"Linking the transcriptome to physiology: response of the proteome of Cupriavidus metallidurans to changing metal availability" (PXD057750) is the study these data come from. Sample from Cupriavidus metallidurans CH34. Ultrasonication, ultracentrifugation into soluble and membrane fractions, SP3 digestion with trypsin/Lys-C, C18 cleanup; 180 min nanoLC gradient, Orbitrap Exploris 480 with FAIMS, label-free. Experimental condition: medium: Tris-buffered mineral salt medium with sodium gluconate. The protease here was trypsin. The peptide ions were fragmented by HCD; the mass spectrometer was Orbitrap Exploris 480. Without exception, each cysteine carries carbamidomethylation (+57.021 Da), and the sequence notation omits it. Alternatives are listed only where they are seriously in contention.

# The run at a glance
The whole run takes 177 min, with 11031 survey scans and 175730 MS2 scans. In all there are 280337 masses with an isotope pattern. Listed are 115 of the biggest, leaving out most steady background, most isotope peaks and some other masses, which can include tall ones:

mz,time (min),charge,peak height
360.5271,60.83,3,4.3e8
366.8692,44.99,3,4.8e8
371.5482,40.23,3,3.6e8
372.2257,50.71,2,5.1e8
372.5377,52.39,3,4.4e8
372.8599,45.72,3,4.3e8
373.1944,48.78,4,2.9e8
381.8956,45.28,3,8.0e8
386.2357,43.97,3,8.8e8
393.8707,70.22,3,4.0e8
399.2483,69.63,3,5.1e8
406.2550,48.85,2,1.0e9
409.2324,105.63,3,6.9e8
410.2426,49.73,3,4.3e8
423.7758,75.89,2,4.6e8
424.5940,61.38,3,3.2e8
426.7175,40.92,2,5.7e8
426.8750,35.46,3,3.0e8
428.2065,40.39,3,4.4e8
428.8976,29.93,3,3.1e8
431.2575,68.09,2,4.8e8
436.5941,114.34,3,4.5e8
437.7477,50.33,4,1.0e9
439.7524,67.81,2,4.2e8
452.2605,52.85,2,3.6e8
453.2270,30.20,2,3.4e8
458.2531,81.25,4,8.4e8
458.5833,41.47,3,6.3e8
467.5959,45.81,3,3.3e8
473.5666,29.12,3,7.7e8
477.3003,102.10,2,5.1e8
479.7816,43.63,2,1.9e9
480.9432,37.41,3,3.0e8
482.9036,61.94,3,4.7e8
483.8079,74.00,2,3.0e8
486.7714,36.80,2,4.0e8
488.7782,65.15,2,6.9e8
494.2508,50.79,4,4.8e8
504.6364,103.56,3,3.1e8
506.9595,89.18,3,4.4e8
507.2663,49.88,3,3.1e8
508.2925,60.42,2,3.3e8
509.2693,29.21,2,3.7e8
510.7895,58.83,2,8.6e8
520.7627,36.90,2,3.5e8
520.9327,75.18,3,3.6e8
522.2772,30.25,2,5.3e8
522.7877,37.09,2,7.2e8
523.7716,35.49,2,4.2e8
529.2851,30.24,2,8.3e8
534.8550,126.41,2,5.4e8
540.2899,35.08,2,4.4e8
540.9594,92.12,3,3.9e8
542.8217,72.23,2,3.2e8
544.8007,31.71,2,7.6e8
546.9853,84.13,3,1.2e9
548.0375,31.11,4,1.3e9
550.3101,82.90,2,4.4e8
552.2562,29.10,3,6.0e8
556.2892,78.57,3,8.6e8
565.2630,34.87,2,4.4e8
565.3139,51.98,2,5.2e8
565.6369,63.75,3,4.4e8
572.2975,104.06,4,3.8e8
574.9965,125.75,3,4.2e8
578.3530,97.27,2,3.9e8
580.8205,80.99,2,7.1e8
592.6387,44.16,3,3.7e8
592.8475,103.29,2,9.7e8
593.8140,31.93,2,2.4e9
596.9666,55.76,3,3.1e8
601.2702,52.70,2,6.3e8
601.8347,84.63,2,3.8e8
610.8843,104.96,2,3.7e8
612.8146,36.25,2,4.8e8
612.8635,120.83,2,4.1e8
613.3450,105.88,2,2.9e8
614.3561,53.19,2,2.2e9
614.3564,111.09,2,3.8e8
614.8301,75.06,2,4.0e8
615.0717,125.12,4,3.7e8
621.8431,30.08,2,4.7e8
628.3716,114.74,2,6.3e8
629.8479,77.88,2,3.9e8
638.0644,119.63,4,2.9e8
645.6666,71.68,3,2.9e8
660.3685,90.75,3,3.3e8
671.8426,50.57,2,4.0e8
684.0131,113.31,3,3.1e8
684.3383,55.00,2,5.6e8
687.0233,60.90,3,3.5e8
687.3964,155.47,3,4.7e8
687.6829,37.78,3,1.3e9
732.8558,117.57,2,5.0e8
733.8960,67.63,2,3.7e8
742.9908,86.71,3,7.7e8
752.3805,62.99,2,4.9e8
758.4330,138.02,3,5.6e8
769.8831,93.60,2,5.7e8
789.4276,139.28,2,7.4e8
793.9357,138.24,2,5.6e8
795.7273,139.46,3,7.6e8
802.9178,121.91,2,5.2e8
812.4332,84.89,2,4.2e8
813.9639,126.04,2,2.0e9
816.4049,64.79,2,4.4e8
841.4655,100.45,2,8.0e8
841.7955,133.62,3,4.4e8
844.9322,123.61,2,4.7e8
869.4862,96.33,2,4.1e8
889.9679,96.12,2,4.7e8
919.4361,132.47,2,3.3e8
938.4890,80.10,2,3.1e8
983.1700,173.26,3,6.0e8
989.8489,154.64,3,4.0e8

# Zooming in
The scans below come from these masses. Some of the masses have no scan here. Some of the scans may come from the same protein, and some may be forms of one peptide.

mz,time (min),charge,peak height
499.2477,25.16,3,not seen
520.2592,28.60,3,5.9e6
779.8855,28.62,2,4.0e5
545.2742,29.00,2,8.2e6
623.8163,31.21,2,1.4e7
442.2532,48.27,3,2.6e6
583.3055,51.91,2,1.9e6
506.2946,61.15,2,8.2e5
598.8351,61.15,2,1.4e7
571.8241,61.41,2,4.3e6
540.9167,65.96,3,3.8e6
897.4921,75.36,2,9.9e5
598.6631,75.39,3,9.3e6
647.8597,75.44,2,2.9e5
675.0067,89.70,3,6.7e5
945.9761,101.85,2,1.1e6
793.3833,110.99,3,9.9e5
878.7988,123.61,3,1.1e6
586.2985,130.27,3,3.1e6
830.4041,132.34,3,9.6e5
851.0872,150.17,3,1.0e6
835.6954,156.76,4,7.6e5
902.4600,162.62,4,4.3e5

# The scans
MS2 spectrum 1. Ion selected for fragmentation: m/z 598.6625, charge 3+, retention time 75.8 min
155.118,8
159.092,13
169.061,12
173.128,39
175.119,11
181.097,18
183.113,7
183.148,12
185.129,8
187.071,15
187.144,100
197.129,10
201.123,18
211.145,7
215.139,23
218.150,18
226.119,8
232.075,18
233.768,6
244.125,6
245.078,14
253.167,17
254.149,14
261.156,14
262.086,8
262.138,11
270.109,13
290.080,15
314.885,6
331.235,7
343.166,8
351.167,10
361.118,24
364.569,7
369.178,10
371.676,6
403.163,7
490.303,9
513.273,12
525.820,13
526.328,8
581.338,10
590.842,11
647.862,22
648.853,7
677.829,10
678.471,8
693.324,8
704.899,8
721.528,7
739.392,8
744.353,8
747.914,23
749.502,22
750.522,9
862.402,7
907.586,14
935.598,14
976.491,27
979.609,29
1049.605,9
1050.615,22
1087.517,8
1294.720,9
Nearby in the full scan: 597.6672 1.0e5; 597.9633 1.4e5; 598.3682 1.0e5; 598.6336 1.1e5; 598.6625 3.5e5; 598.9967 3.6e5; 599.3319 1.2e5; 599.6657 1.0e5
Labelled peaks: y2 +AK = 218.15, y3 +L = 331.24, y9 = 979.61, y9(2+) = 490.30, y10(2+) +A = 525.82, y12 +DE = 1294.72, y12(2+) = 647.86, y14(2+) +SI = 747.91, b2 +EG = 187.07, b7 = 744.35, y2-NH3 = 201.12, y11-H2O(2+) = 581.34, y14-NH3(2+) = 739.39, b2-H2O = 169.06, b4-H2O = 369.18
Proposed peptide: EGISIDEAPVRPAQLAK
Match probability: 90%
Source protein: Aspartyl/glutamyl-tRNA(Asn/Gln) amidotransferase subunit B (gatB, Q1LSE4)

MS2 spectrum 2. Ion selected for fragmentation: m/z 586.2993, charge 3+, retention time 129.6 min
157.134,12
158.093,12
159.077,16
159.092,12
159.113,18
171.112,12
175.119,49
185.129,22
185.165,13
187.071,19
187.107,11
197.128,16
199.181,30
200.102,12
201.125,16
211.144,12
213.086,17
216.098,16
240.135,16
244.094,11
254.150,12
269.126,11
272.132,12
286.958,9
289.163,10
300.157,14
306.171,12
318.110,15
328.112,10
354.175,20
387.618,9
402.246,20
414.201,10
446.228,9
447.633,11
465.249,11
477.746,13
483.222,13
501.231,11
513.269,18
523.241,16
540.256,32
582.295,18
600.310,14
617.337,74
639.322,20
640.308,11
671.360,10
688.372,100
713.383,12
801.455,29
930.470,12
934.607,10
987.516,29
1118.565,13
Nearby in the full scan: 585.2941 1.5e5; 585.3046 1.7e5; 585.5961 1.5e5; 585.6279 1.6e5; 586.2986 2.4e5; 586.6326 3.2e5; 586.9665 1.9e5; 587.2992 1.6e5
Labelled peaks: y1 +R = 175.12, y2 +N = 289.16, y3 +L = 402.25, y5 +SQ = 617.34, y6 +A = 688.37, y7 +I = 801.46, y9 +GE = 987.52, y10 +M = 1118.57, b3 +PAA = 240.14, b4 +N = 354.18, b5 +W = 540.26, b6 +V = 639.32, y1-NH3 = 158.09, y2-NH3 = 272.13, y4-NH3 = 513.27, y5-NH3 = 600.31, IA-CO internal = 157.13, AS internal = 159.08, IA internal = 185.13, GE internal = 187.07, SQ internal = 216.10, GEI internal = 300.16, MGE internal = 318.11, W immonium = 159.09
Proposed peptide: PAANWVMGEIASQLNR
Match probability: 99%
Source protein: Aspartyl/glutamyl-tRNA(Asn/Gln) amidotransferase subunit B (gatB, Q1LSE4)

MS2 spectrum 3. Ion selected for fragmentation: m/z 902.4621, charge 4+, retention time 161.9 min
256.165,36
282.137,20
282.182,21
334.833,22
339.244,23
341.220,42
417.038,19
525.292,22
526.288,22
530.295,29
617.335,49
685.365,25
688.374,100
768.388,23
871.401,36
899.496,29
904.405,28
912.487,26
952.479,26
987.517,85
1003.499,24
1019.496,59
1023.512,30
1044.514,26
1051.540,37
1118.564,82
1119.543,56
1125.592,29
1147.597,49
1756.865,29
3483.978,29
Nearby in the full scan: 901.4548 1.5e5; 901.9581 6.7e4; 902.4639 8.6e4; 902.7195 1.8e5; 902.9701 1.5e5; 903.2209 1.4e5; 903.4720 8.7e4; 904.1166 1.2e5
Compared with scan 2, the neutral mass is about 1849.94 Da heavier. Recurring here: scan 2's y5, y6, y9 and y10.
Labelled peaks: y4 = 530.30, y5 +S = 617.34, y6 +A = 688.37, y9 +GEI = 987.52, y10 +M = 1118.56, y16 = 1756.87, b3 +ALA = 256.17, b9 = 952.48, b10 +V = 1051.54, y8-H2O = 912.49
Proposed peptide: ALAAYYEAVVTNVGAASAKPAANWVMGEIASQLNR
Match probability: 90%
Source protein: Aspartyl/glutamyl-tRNA(Asn/Gln) amidotransferase subunit B (gatB, Q1LSE4)

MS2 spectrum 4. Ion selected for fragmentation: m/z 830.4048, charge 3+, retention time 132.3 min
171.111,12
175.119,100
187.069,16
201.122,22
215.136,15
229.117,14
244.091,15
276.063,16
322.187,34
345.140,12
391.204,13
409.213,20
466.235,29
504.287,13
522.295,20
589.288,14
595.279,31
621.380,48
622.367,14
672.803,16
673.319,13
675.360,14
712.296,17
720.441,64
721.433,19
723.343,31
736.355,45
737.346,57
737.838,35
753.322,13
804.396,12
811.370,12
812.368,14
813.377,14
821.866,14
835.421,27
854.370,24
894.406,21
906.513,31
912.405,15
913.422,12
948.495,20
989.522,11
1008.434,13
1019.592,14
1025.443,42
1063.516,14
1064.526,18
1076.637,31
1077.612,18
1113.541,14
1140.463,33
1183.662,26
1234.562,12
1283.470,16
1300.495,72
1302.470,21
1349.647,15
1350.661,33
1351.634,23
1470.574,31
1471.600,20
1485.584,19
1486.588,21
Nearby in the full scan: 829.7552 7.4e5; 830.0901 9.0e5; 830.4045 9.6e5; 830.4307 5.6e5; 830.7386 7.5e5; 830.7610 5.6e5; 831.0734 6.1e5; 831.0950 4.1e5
Labelled peaks: y1 +R = 175.12, y4 +GSF = 466.24, y5 +E = 595.28, y6 +Q = 723.34, y7 +M = 854.37, y9 +GN = 1025.44, y10 +D = 1140.46, y11 +C = 1300.50, y13 +GI = 1470.57, b3 +ALH = 322.19, b4 +S = 409.21, b5 +L = 522.30, b6 +V = 621.38, b7 +V = 720.44, b8 +W = 906.51, b9 +L = 1019.59, b10 +G = 1076.64, b12(2+) +IC = 675.36, y9-NH3 = 1008.43, y11-NH3 = 1283.47, b4-H2O = 391.20, b5-H2O = 504.29, LG internal = 171.11, EG internal = 187.07, SL internal = 201.12, CD internal = 276.06
Proposed peptide: ALHSLVVWLGICDGNMQEGSFR
Match probability: 99%
Source protein: Aspartyl/glutamyl-tRNA(Asn/Gln) amidotransferase subunit B (gatB, Q1LSE4)
Likely interfering peptide: GHM(+15.99)IADAVTIIGTQDIVFGEIDR, charge 3, m/z 829.76; its peaks: y5 = 589.29, y6 = 736.36, b8 = 811.37, y7 = 835.42

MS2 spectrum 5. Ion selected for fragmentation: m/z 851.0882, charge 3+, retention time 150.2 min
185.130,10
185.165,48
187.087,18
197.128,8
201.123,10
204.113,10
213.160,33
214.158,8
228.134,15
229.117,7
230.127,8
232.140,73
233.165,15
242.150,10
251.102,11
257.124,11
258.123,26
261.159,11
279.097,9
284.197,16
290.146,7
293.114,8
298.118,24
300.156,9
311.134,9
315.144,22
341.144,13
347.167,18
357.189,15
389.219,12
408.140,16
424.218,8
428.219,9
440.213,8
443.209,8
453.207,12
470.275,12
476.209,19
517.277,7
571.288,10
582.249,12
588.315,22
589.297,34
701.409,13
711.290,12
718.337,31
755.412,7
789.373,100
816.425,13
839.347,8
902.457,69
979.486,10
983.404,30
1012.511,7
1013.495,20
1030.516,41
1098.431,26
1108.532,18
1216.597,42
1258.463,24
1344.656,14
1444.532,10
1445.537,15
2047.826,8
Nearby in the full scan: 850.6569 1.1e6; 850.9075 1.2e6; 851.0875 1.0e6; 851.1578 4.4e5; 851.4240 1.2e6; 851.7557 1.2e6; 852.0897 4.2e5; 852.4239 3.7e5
Labelled peaks: y2 +GR = 232.14, y3 +D = 347.17, y4 +E = 476.21, y5 +I = 589.30, y6 +E = 718.34, y7 +A = 789.37, y8 +I = 902.46, y9 +Q = 1030.52, y10 +W = 1216.60, y11 +Q = 1344.66, b2 +FL = 261.16, b3 +Q = 389.22, b4 +Q = 517.28, b5 +A = 588.32, b7 +ID = 816.43, b8 +Y = 979.49, b9 +E = 1108.53, y9-H2O = 1012.51, y9-NH3 = 1013.50, b5-NH3 = 571.29, a2 = 233.17, AI internal = 185.13, ID-CO internal = 201.12, VQ internal = 228.13, ID internal = 229.12, LQ internal = 242.15, DY-CO internal = 251.10, QQ internal = 257.12, DY internal = 279.10, YE internal = 293.11, AID internal = 300.16, QW internal = 315.14, DYE internal = 408.14
Proposed peptide: FLQQAIDYEVQWQIAEIEDGR
Match probability: 99%
Source protein: Aspartyl/glutamyl-tRNA(Asn/Gln) amidotransferase subunit B (gatB, Q1LSE4)
Likely interfering peptide: LVAWVADIAALTKPDQVYWCDGSQEEYDR, charge 4, m/z 850.41; its peaks: b2 = 213.16, b3 = 284.20, y2 = 290.15, y3 = 453.21, b4 = 470.28, y4 = 582.25, y5 = 711.29, b7 = 755.41, y6 = 839.35, y8 = 983.40, y9 = 1098.43, y10 = 1258.46

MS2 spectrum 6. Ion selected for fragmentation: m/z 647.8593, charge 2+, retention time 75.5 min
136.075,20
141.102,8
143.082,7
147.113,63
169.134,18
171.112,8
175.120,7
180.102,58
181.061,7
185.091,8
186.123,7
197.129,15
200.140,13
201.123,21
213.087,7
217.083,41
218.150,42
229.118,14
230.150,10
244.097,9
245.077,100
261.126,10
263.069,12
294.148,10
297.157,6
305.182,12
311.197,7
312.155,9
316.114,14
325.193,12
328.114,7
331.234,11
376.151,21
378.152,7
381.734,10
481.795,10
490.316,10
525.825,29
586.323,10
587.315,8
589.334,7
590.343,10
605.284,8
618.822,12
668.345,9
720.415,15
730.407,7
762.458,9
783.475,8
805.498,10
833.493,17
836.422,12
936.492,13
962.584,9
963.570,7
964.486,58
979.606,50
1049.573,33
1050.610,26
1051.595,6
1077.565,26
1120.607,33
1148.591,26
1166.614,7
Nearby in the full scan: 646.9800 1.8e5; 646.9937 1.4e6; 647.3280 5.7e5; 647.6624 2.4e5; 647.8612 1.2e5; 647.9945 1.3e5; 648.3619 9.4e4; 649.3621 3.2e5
Compared with scan 1, the neutral mass is about 499.26 Da lighter. Recurring here: that scan's y2, y3, y9 and y10(2+).
Labelled peaks: y1 +K = 147.11, y2 +A = 218.15, y3 +L = 331.23, y7 = 783.48, y9 +PV = 979.61, y10(2+) +A = 525.83, y11(2+) +E = 590.34, b2 +DE = 245.08, b3 +A = 316.11, b6 +PVR = 668.35, b8 +PA = 836.42, b9 +Q = 964.49, b10 +L = 1077.57, b11 +A = 1148.59, y2-H2O = 200.14, y2-NH3 = 201.12, y9-NH3 = 962.58, y9-NH3(2+) = 481.80, a2 = 217.08, a9 = 936.49, a10 = 1049.57, a11 = 1120.61, PV-CO internal = 169.13, PV internal = 197.13, PAQ internal = 297.16
Proposed peptide: DEAPVRPAQLAK
Match probability: 99%
Source protein: Aspartyl/glutamyl-tRNA(Asn/Gln) amidotransferase subunit B (gatB, Q1LSE4)

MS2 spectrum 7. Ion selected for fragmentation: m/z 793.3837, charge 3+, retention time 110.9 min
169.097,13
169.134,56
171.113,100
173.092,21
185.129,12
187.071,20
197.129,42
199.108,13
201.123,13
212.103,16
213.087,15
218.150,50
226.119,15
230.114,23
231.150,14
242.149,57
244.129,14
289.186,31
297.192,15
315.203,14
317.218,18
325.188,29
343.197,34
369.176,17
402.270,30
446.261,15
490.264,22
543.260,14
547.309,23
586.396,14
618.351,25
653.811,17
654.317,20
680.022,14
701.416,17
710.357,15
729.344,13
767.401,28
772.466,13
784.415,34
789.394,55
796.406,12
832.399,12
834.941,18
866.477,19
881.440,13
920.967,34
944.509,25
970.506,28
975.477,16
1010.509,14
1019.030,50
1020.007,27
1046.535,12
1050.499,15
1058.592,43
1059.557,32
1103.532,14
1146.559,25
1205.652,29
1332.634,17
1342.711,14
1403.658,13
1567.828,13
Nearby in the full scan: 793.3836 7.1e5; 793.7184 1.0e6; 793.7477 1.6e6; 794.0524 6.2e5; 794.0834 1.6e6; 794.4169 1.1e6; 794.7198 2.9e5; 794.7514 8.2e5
Labelled peaks: y2 +AK = 218.15, y3 +A = 289.19, y4 +I = 402.27, y6 +AI = 586.40, y7 +D = 701.42, y10 +GDA = 944.51, y12 +SD = 1146.56, y14 +GE = 1332.63, y15 +A = 1403.66, b2 +KD = 244.13, b3 +V = 343.20, b4 +F = 490.26, b7 +PAM = 789.39, b8 +W = 975.48, b10 +AG = 1103.53, y2-NH3 = 201.12, b2-H2O = 226.12, b3-H2O = 325.19, b10-H2O(2+) = 543.26, a3 = 315.20
Proposed peptide: KDVFPAMWAGESDGDADAIIAAK
Match probability: 99%
Source protein: Aspartyl/glutamyl-tRNA(Asn/Gln) amidotransferase subunit B (gatB, Q1LSE4)
Likely interfering peptide: LGATPVGDTPQHFAQQIATEVAK, charge 3, m/z 793.75; its peaks: b2 = 171.11, b3 = 242.15, y3 = 317.22, y4 = 446.26, y5 = 547.31, y11 = 1205.65, y12 = 1342.71, y14 = 1567.83

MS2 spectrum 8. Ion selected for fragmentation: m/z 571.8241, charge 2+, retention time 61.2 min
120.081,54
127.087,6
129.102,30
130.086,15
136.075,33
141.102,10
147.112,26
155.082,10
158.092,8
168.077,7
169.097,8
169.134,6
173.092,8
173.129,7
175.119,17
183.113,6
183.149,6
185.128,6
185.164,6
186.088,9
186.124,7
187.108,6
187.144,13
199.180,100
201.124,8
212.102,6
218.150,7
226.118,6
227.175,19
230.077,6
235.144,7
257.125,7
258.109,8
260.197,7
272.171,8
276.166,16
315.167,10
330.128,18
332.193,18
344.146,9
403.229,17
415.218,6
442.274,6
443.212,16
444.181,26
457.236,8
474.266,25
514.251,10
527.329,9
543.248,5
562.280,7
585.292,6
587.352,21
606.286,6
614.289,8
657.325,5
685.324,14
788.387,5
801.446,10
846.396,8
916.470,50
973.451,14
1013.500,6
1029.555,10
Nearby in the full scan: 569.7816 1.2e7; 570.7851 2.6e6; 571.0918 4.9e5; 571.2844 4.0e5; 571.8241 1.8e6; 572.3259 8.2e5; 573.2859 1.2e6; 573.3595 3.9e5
Labelled peaks: y1 +K = 147.11, y2 +A = 218.15, y3 +N = 332.19, y4 +A = 403.23, y5 +A = 474.27, y6 +L = 587.35, y8 +DV = 801.45, y9 +D = 916.47, y10 +I = 1029.56, b2 +II = 227.18, y1-H2O = 129.10, y1-NH3 = 130.09, y2-NH3 = 201.12, y3-NH3 = 315.17, a2 = 199.18, AAN internal = 257.13, DDV internal = 330.13, IDD internal = 344.15, IDDV internal = 443.21
Proposed peptide: IIDDVLAANAK
Match probability: 99%
Source protein: Aspartyl/glutamyl-tRNA(Asn/Gln) amidotransferase subunit B (gatB, Q1LSE4)

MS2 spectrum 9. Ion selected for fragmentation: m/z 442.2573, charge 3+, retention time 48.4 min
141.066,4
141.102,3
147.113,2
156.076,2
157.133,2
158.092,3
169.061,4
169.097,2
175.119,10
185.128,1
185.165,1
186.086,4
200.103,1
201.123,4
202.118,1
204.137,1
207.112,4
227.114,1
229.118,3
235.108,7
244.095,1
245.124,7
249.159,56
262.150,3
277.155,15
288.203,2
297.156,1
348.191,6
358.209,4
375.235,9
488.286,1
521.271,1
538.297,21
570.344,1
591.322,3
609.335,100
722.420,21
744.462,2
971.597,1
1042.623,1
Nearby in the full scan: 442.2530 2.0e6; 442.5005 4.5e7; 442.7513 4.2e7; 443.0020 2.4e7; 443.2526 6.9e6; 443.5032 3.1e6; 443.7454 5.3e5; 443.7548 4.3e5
Labelled peaks: y1 +K = 147.11, y6 = 744.46, y8 +QV = 971.60, y9 +A = 1042.62, y10(2+) +P = 570.34, b2 +AN = 186.09, b2-NH3 = 169.06, a2 = 158.09
Proposed peptide: ANPAQVNELLKK
Match probability: 90%
Source protein: Aspartyl/glutamyl-tRNA(Asn/Gln) amidotransferase subunit B (gatB, Q1LSE4)

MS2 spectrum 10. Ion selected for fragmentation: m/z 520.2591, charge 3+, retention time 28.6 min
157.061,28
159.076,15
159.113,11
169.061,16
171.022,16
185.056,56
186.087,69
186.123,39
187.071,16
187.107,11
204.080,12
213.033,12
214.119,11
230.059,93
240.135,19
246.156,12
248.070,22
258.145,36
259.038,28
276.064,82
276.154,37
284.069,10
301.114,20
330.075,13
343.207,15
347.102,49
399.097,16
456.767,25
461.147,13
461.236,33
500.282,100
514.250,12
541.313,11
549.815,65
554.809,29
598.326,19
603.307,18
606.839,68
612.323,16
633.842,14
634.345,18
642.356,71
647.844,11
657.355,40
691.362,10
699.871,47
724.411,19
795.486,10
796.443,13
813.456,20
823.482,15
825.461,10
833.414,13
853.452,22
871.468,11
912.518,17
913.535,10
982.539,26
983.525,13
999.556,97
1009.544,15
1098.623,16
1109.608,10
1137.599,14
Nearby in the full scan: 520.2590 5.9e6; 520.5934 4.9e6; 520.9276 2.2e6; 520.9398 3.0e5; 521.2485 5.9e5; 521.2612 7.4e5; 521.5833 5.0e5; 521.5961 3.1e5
Labelled peaks: y2 +EK = 276.15, y4 +GQ = 461.24, y6 +PV = 657.36, y7 +R = 813.46, y8 +V = 912.52, y8(2+) = 456.77, y9 +S = 999.56, y9(2+) = 500.28, y10 +V = 1098.62, y10(2+) = 549.82, y11(2+) +N = 606.84, y12(2+) +A = 642.36, y13(2+) +D = 699.87, b2 +CD = 276.06, b3 +A = 347.10, b4 +N = 461.15, y2-H2O = 258.15, y9-NH3 = 982.54, y11-NH3(2+) = 598.33, y12-NH3(2+) = 633.84, y13-NH3(2+) = 691.36, a2 = 248.07, precursor-H2O(3+) = 514.25, DA-CO internal = 159.08, VS-CO internal = 159.11, AN internal = 186.09, NV-CO internal = 186.12, DA internal = 187.07, VS internal = 187.11, NV internal = 214.12, DAN internal = 301.11, SVR internal = 343.21, y12-NH3(2+) iso1 = 634.35
Proposed peptide: CDANVSVRPVGQEK
Match probability: 99%
Source protein: Aspartyl/glutamyl-tRNA(Asn/Gln) amidotransferase subunit B (gatB, Q1LSE4)

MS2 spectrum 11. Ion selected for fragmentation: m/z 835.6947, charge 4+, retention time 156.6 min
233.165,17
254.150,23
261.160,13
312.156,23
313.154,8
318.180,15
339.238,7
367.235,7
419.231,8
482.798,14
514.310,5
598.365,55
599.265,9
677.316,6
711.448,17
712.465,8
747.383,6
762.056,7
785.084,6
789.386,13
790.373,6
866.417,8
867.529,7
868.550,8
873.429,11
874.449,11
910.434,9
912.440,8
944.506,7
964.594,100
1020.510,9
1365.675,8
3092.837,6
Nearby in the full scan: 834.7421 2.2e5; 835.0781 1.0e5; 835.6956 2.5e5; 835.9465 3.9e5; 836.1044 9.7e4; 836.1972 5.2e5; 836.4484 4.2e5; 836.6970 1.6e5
Labelled peaks: y5 = 598.37, y6 +L = 711.45, y8 +GV = 867.53, y9 +P = 964.59, y9(2+) = 482.80, b2 +IF = 261.16, b9 = 912.44, a2 = 233.17, PGV internal = 254.15, PVD internal = 312.16, LPGV internal = 367.24
Proposed peptide: IFSGTSTAFGAEPNTQASPVDLALPGVLPVLNR
Match probability: 60%
Alternatives: something else [40%]
Source protein: Aspartyl/glutamyl-tRNA(Asn/Gln) amidotransferase subunit B (gatB, Q1LSE4), if the peptide is right

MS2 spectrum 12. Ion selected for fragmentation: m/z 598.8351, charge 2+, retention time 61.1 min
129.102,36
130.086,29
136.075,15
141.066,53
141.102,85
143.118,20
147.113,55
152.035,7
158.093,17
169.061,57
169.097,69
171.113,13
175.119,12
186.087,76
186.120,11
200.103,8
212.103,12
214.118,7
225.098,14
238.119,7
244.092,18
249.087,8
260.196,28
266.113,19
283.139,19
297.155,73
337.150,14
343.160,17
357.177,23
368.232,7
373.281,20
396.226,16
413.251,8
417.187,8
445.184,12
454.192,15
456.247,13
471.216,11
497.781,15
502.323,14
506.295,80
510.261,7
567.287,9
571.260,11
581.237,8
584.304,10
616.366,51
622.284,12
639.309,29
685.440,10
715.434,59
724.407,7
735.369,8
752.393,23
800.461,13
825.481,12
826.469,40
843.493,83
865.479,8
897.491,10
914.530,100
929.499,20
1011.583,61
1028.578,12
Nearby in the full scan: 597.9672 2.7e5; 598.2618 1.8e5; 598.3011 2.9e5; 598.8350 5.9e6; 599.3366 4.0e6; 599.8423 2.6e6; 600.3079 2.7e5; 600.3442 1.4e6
Relative to scan 9, this peptide measures about 128.09 Da lighter. Shared peaks include scan 9's b2 and y1. Moved by the same mass, divided by the ion's charge: scan 9's y6 to 616.37 (y5 here), y8 to 843.49 (y7 here), y9 to 914.53 (y8 here), y10(2+) to 506.30 (y9(2+) here).
Labelled peaks: y1 +K = 147.11, y2 +L = 260.20, y3 +L = 373.28, y4 +E = 502.32, y5 +N = 616.37, y6 +V = 715.43, y7 +Q = 843.49, y8 +A = 914.53, y9 +P = 1011.58, y9(2+) = 506.30, b2 +AN = 186.09, b3 +P = 283.14, y1-H2O = 129.10, y1-NH3 = 130.09, y7-H2O = 825.48, y7-NH3 = 826.47, y9-NH3(2+) = 497.78, b2-NH3 = 169.06, b3-NH3 = 266.11, b4-NH3 = 337.15, a2 = 158.09, PA-CO internal = 141.10, PA internal = 169.10, AQ internal = 200.10, NP internal = 212.10, VN internal = 214.12, NE internal = 244.09, PAQ internal = 297.16, VNE internal = 343.16, NEL internal = 357.18, PAQV internal = 396.23, VNEL internal = 456.25, PAQVNE internal = 639.31
Proposed peptide: ANPAQVNELLK
Match probability: 99%
Source protein: Aspartyl/glutamyl-tRNA(Asn/Gln) amidotransferase subunit B (gatB, Q1LSE4)

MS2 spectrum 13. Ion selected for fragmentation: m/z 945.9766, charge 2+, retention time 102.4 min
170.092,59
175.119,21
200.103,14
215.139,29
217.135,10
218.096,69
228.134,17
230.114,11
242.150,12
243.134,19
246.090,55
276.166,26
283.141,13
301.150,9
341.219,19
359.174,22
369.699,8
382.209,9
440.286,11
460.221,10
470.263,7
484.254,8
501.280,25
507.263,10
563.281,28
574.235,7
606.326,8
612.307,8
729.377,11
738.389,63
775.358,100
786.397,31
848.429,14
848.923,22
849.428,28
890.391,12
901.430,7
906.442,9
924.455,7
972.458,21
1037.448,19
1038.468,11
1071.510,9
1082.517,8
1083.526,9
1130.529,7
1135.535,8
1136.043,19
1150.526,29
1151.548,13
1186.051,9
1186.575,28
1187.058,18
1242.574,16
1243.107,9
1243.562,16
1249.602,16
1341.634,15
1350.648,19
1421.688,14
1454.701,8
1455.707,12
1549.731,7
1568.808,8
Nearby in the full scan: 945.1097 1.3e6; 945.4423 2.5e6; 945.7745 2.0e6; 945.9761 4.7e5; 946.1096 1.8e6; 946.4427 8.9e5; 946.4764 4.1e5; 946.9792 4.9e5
Labelled peaks: y1 +R = 175.12, y2 +T = 276.17, y5 +TGE = 563.28, y7 +PD = 775.36, y8 +D = 890.39, y9 +F = 1037.45, y10 +L = 1150.53, y11 +V = 1249.60, y12 +T = 1350.65, y13 +A = 1421.69, y14 +Q = 1549.73, b2 +EI = 243.13, b4 +VQ = 470.26, a2 = 215.14, QAT-H2O internal = 283.14, QAT internal = 301.15, IVQ internal = 341.22
Proposed peptide: EIVQATVLFDPDTGETR
Match probability: 99%
Source protein: Aspartyl/glutamyl-tRNA(Asn/Gln) amidotransferase subunit B (gatB, Q1LSE4)

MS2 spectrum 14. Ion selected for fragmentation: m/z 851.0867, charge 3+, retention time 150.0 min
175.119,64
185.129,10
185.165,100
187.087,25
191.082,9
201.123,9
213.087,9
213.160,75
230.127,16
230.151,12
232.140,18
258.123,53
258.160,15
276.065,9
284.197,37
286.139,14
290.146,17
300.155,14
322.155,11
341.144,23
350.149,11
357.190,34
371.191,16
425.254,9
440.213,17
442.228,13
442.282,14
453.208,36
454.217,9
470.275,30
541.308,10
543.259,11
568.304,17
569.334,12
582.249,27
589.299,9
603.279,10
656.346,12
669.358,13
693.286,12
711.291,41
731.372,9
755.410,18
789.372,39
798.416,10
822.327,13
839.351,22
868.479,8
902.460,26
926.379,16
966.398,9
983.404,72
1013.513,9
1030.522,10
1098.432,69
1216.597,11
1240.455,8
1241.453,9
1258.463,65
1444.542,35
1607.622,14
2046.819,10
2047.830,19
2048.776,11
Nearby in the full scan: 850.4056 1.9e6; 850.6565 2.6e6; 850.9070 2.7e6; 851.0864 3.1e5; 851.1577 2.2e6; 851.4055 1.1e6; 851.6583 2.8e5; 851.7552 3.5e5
Same precursor as scan 5 and at about the same time. Shared peaks include that scan's y2, y5, y7, y8, y9 and y10.
Labelled peaks: y1 +R = 175.12, y2 +G = 232.14, y5 +IED = 589.30, y7 +AE = 789.37, y8 +I = 902.46, y9 +Q = 1030.52, y10 +W = 1216.60, b7-H2O = 798.42
Proposed peptide: FLQQAIDYEVQWQIAEIEDGR
Match probability: 90%
Source protein: Aspartyl/glutamyl-tRNA(Asn/Gln) amidotransferase subunit B (gatB, Q1LSE4)
Likely interfering peptide: LVAWVADIAALTKPDQVYWCDGSQEEYDR, charge 4, m/z 850.41; its peaks: b2 = 213.16, b3 = 284.20, y2 = 290.15, y3 = 453.21, b4 = 470.28, y4 = 582.25, y5 = 711.29, b7 = 755.41, y6 = 839.35, y7 = 926.38, y8 = 983.40, y9 = 1098.43, y10 = 1258.46, y11 = 1444.54, y16 = 2046.82

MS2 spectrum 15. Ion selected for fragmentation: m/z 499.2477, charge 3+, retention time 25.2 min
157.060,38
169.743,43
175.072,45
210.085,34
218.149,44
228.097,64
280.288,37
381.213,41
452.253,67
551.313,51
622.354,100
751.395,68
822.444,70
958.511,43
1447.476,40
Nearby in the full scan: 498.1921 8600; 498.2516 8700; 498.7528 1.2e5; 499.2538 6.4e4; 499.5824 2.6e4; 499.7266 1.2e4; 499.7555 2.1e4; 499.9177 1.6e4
Labelled peaks: y2 +AK = 218.15, y3 +Y = 381.21, y4 +A = 452.25, y5 +V = 551.31, y6 +A = 622.35, y7 +E = 751.40, y8 +A = 822.44, SS-H2O internal = 157.06, SS internal = 175.07
Proposed peptide: PDMRSSAEAVAYAK
Match probability: 90%
Source protein: Aspartyl/glutamyl-tRNA(Asn/Gln) amidotransferase subunit B (gatB, Q1LSE4)

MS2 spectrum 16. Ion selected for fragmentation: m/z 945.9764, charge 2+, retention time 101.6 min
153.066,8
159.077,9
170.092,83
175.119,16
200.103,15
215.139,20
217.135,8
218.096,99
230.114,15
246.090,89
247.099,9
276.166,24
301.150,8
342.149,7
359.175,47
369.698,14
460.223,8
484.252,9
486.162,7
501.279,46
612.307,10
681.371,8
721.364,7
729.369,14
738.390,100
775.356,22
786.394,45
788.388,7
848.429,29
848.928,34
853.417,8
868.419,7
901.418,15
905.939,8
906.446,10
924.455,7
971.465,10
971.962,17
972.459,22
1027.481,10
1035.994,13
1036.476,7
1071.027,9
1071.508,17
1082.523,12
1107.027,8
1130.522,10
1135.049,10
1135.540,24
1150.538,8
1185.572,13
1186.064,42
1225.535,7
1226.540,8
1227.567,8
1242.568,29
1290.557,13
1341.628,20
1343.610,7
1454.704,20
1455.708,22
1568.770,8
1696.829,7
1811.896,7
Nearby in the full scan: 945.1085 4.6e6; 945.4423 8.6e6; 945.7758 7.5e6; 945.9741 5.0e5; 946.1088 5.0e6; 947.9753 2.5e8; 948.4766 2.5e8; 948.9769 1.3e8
The same precursor as scan 13. The peaks in common include scan 13's y1, y2, y7 and y10.
Labelled peaks: y1 +R = 175.12, y2 +T = 276.17, y7 = 775.36, y10 +LFD = 1150.54, a2 = 215.14
Proposed peptide: EIVQATVLFDPDTGETR
Match probability: 90%
Source protein: Aspartyl/glutamyl-tRNA(Asn/Gln) amidotransferase subunit B (gatB, Q1LSE4)

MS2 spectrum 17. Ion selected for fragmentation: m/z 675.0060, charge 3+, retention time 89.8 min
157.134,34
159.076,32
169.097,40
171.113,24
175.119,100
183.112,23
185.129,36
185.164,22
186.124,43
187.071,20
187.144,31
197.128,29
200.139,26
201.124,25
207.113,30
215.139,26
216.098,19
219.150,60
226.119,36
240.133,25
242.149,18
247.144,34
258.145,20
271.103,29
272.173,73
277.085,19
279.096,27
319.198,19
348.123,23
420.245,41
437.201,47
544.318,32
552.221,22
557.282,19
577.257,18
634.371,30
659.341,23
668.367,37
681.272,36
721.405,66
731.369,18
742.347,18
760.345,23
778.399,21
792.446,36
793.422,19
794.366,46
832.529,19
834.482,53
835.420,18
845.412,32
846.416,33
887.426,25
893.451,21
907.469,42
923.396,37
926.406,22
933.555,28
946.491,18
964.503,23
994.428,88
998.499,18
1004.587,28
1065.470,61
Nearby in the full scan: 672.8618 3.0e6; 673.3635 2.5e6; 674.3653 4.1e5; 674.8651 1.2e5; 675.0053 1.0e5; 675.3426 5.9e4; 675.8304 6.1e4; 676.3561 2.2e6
Labelled peaks: y3 +ATK = 319.20, y4 +T = 420.25, y6 +TI = 634.37, y7 +S = 721.41, y8 +A = 792.45, y9 +D = 907.47, y16(2+) = 845.41, b2 +FV = 247.14, a2 = 219.15
Proposed peptide: FVSQYGLSAYDASTITATK
Match probability: 90%
Source protein: Aspartyl/glutamyl-tRNA(Asn/Gln) amidotransferase subunit B (gatB, Q1LSE4)

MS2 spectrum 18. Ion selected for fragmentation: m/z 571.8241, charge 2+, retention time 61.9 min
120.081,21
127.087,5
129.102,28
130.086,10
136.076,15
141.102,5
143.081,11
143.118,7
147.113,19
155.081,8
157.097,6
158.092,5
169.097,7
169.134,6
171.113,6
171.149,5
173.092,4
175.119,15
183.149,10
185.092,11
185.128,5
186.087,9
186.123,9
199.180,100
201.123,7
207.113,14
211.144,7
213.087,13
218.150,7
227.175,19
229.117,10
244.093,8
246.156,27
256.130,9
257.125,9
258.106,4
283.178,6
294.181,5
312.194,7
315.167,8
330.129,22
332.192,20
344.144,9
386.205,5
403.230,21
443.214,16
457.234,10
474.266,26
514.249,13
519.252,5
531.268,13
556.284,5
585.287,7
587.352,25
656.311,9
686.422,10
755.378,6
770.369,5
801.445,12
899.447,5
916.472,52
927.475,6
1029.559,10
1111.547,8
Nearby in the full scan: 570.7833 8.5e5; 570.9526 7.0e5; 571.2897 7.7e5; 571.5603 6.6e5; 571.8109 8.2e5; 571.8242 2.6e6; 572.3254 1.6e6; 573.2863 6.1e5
Same precursor as scan 8. Recurring here: scan 8's y2, y3, y4, y5, y6, y8, y9 and y10.
Labelled peaks: y1 +K = 147.11, y2 +A = 218.15, y3 +N = 332.19, y4 +A = 403.23, y5 +A = 474.27, y6 +L = 587.35, y6(2+) = 294.18, y7 +V = 686.42, y8 +D = 801.45, y9 +D = 916.47, y10 +I = 1029.56, b2 +II = 227.18, b4 +DD = 457.23, y1-H2O = 129.10, y1-NH3 = 130.09, y2-NH3 = 201.12, y3-NH3 = 315.17, y4-NH3 = 386.21, y9-NH3 = 899.45, a2 = 199.18, AA internal = 143.08, AN-CO internal = 158.09, LA internal = 185.13, AN internal = 186.09, ID internal = 229.12, AAN internal = 257.13, DDV internal = 330.13, IDD internal = 344.14, IDDV internal = 443.21
Proposed peptide: IIDDVLAANAK
Match probability: 99%
Source protein: Aspartyl/glutamyl-tRNA(Asn/Gln) amidotransferase subunit B (gatB, Q1LSE4)

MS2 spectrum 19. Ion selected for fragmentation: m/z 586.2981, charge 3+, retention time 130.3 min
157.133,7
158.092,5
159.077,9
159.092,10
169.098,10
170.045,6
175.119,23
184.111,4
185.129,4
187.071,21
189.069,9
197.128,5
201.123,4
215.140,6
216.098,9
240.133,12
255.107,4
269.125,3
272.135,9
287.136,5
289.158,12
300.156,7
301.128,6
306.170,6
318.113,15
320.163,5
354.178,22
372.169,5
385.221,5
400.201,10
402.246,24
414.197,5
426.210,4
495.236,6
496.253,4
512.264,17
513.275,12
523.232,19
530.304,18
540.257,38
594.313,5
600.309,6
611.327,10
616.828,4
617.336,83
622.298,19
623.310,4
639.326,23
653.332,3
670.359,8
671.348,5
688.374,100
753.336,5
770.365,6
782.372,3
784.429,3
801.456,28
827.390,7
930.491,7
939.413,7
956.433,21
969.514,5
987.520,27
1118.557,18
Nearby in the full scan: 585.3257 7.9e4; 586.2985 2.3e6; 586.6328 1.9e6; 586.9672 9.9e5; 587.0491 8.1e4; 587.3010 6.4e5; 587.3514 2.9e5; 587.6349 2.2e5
Same precursor as scan 2. Shared peaks include that scan's y1, y2, y3, y5, y6, y7, y9 and y10.
Labelled peaks: y1 +R = 175.12, y2 +N = 289.16, y3 +L = 402.25, y4 +Q = 530.30, y5 +S = 617.34, y6 +A = 688.37, y7 +I = 801.46, y8 +E = 930.49, y9 +G = 987.52, y10 +M = 1118.56, b2 +PA = 169.10, b3 +A = 240.13, b4 +N = 354.18, b5 +W = 540.26, b6 +V = 639.33, b7 +M = 770.37, b8 +G = 827.39, b9 +E = 956.43, y1-NH3 = 158.09, y2-NH3 = 272.14, y3-NH3 = 385.22, y4-NH3 = 513.28, y5-NH3 = 600.31, y6-H2O = 670.36, y6-NH3 = 671.35, y7-NH3 = 784.43, y9-H2O = 969.51, b5-NH3 = 523.23, b6-NH3 = 622.30, b7-NH3 = 753.34, b9-NH3 = 939.41, a5 = 512.26, a6 = 611.33, IA-CO internal = 157.13, AS internal = 159.08, IA internal = 185.13, GE internal = 187.07, MG internal = 189.07, SQ internal = 216.10, ASQ-H2O internal = 269.13, ASQ internal = 287.14, GEI internal = 300.16, NW internal = 301.13, MGE internal = 318.11, ANW internal = 372.17, W immonium = 159.09
Proposed peptide: PAANWVMGEIASQLNR
Match probability: 99%
Source protein: Aspartyl/glutamyl-tRNA(Asn/Gln) amidotransferase subunit B (gatB, Q1LSE4)

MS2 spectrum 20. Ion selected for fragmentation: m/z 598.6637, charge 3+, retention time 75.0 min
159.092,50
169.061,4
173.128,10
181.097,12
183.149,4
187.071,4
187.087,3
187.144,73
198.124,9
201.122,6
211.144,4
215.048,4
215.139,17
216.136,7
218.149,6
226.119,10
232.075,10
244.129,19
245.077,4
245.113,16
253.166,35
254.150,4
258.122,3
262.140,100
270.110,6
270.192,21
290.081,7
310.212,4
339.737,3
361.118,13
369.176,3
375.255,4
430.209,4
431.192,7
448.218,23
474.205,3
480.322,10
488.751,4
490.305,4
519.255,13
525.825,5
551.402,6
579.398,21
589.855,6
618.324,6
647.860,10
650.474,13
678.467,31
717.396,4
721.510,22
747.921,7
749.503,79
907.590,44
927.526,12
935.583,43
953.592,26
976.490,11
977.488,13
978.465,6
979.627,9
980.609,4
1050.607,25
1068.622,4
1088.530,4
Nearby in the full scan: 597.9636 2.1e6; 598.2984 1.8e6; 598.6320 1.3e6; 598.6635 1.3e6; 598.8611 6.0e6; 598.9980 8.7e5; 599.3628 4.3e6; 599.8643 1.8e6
The same precursor as scan 1. Shared peaks include that scan's b2, y2, y9(2+), y10(2+), y12(2+) and y14(2+).
Labelled peaks: y2 +AK = 218.15, y9(2+) = 490.31, y10(2+) +A = 525.83, y12(2+) +DE = 647.86, y14(2+) +SI = 747.92, b2 +EG = 187.07, y2-NH3 = 201.12, b2-H2O = 169.06, b4-H2O = 369.18
Proposed peptide: EGISIDEAPVRPAQLAK
Match probability: 90%
Source protein: Aspartyl/glutamyl-tRNA(Asn/Gln) amidotransferase subunit B (gatB, Q1LSE4)

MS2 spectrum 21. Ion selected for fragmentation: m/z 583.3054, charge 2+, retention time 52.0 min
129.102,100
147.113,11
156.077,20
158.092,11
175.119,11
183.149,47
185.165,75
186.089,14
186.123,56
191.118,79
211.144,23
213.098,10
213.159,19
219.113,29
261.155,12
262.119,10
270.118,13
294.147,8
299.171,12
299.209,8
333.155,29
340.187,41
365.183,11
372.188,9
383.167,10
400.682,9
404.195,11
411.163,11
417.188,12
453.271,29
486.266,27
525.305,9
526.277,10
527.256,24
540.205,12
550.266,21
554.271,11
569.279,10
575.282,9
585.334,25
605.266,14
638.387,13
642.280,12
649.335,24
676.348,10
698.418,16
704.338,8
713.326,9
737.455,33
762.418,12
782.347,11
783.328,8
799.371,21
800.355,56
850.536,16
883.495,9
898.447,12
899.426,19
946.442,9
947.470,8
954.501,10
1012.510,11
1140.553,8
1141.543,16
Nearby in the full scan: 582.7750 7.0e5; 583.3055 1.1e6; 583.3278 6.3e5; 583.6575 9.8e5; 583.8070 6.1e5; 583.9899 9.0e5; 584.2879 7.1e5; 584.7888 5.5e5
Labelled peaks: y1 +K = 147.11, y2 +M(+15.99) = 294.15, y3 +A = 365.18, y5 +GQ = 550.27, y6 +V = 649.34, y7 +L = 762.42, b2 +AF = 219.11, b3 +N = 333.16, b4 +A = 404.20, y1-H2O = 129.10, y5-CH4SO = 486.27, y6-CH4SO = 585.33, y7-CH4SO = 698.42, y9-CH4SO = 883.50, a2 = 191.12
Proposed peptide: AFNALVGQAM(+15.99)K
Match probability: 99%
Source protein: Aspartyl/glutamyl-tRNA(Asn/Gln) amidotransferase subunit B (gatB, Q1LSE4)

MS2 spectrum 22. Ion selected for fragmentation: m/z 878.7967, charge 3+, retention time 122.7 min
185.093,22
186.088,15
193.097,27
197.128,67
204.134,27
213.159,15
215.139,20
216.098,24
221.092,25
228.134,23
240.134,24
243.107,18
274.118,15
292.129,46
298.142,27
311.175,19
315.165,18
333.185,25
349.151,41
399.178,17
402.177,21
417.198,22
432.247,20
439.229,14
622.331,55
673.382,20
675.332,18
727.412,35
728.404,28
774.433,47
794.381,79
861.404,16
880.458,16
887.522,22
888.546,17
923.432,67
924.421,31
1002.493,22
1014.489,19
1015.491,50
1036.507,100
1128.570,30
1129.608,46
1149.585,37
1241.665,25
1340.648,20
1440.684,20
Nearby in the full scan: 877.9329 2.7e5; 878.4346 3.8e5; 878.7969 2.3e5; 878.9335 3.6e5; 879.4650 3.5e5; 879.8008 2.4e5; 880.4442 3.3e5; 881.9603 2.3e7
Labelled peaks: y2 +GK = 204.13, y4 +VE = 432.25, y6 +IQ = 673.38, y7 +T = 774.43, y8 +I = 887.52, y11 +GGQ = 1129.61, y14(2+) +VVQ = 728.40, b2 +GY = 221.09, b3 +Q = 349.15, y3-H2O = 315.17, a2 = 193.10, QGG internal = 243.11
Proposed peptide: GYQISQYEIPVVQGGQITIQVEGK
Match probability: 90%
Source protein: Aspartyl/glutamyl-tRNA(Asn/Gln) amidotransferase subunit B (gatB, Q1LSE4)

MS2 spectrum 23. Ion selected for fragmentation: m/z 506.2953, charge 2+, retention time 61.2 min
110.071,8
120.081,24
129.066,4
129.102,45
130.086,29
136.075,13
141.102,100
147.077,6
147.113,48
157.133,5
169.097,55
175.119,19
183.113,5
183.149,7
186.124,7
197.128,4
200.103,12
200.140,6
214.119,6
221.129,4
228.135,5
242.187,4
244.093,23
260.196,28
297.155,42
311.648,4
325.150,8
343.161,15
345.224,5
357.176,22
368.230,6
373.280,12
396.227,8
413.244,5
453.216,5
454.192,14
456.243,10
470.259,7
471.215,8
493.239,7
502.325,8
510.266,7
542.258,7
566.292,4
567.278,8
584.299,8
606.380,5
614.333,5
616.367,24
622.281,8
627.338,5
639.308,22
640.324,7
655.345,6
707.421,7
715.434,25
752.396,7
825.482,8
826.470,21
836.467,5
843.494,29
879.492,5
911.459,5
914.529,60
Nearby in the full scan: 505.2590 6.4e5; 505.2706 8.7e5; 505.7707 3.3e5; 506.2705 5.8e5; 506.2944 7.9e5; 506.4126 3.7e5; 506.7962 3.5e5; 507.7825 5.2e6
Relative to scan 12, this peptide measures about 185.08 Da lighter. The two peak together, so the shorter may have broken off the longer in the ion source. The peaks in common include scan 12's y1, y2, y3, y4, y5, y6, y7 and y8.
Labelled peaks: y1 +K = 147.11, y2 +L = 260.20, y3 +L = 373.28, y4 +E = 502.33, y5 +N = 616.37, y6 +V = 715.43, y7 +Q = 843.49, y8 +A = 914.53, b2 +PA = 169.10, b3 +Q = 297.16, b4 +V = 396.23, b5 +N = 510.27, b6 +E = 639.31, b7 +L = 752.40, y1-H2O = 129.10, y1-NH3 = 130.09, y2-H2O = 242.19, y7-H2O = 825.48, y7-NH3 = 826.47, y7-H2O(2+) = 413.24, b5-NH3 = 493.24, b6-NH3 = 622.28, a2 = 141.10, a4 = 368.23, VN-CO internal = 186.12, AQ internal = 200.10, QV-CO internal = 200.14, VN internal = 214.12, QV internal = 228.14, NE internal = 244.09, VNE-H2O internal = 325.15, VNE internal = 343.16, NEL internal = 357.18, VNEL internal = 456.24, NELL internal = 470.26
Proposed peptide: PAQVNELLK
Match probability: 99%
Source protein: Aspartyl/glutamyl-tRNA(Asn/Gln) amidotransferase subunit B (gatB, Q1LSE4)

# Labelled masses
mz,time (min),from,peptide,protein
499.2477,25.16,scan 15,PDMRSSAEAVAYAK,gatB
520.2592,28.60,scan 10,CDANVSVRPVGQEK,gatB
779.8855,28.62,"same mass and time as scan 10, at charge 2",CDANVSVRPVGQEK,gatB
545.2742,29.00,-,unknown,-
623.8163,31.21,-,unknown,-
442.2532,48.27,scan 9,ANPAQVNELLKK,gatB
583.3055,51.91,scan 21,AFNALVGQAM(+15.99)K,gatB
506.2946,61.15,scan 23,PAQVNELLK,gatB
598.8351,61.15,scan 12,ANPAQVNELLK,gatB
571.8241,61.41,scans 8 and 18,IIDDVLAANAK,gatB
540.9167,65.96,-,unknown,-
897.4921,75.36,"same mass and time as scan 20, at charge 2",EGISIDEAPVRPAQLAK,gatB
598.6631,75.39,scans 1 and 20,EGISIDEAPVRPAQLAK,gatB
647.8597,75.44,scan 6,DEAPVRPAQLAK,gatB
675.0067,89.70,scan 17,FVSQYGLSAYDASTITATK,gatB
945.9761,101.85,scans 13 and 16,EIVQATVLFDPDTGETR,gatB
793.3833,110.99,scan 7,KDVFPAMWAGESDGDADAIIAAK,gatB
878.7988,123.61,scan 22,GYQISQYEIPVVQGGQITIQVEGK,gatB
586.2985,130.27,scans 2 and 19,PAANWVMGEIASQLNR,gatB
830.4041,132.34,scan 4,ALHSLVVWLGICDGNMQEGSFR,gatB
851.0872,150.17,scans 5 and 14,FLQQAIDYEVQWQIAEIEDGR,gatB
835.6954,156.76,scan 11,IFSGTSTAFGAEPNTQASPVDLALPGVLPVLNR (uncertain),"gatB, if the peptide is right"
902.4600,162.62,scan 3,ALAAYYEAVVTNVGAASAKPAANWVMGEIASQLNR,gatB

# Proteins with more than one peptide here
- Scans 1, 2, 3, 4, 5, 6, 7, 8, 9, 10, 12, 13, 14, 15, 16, 17, 18, 19, 20, 21, 22 and 23: 17 peptides of Aspartyl/glutamyl-tRNA(Asn/Gln) amidotransferase subunit B (gatB, Q1LSE4). These scans cover residues 89-112, 161-210, 225-262, 309-379, 396-418, 432-442, 454-464 and 470-481 of its 484 residues. Scan 11 may belong here too.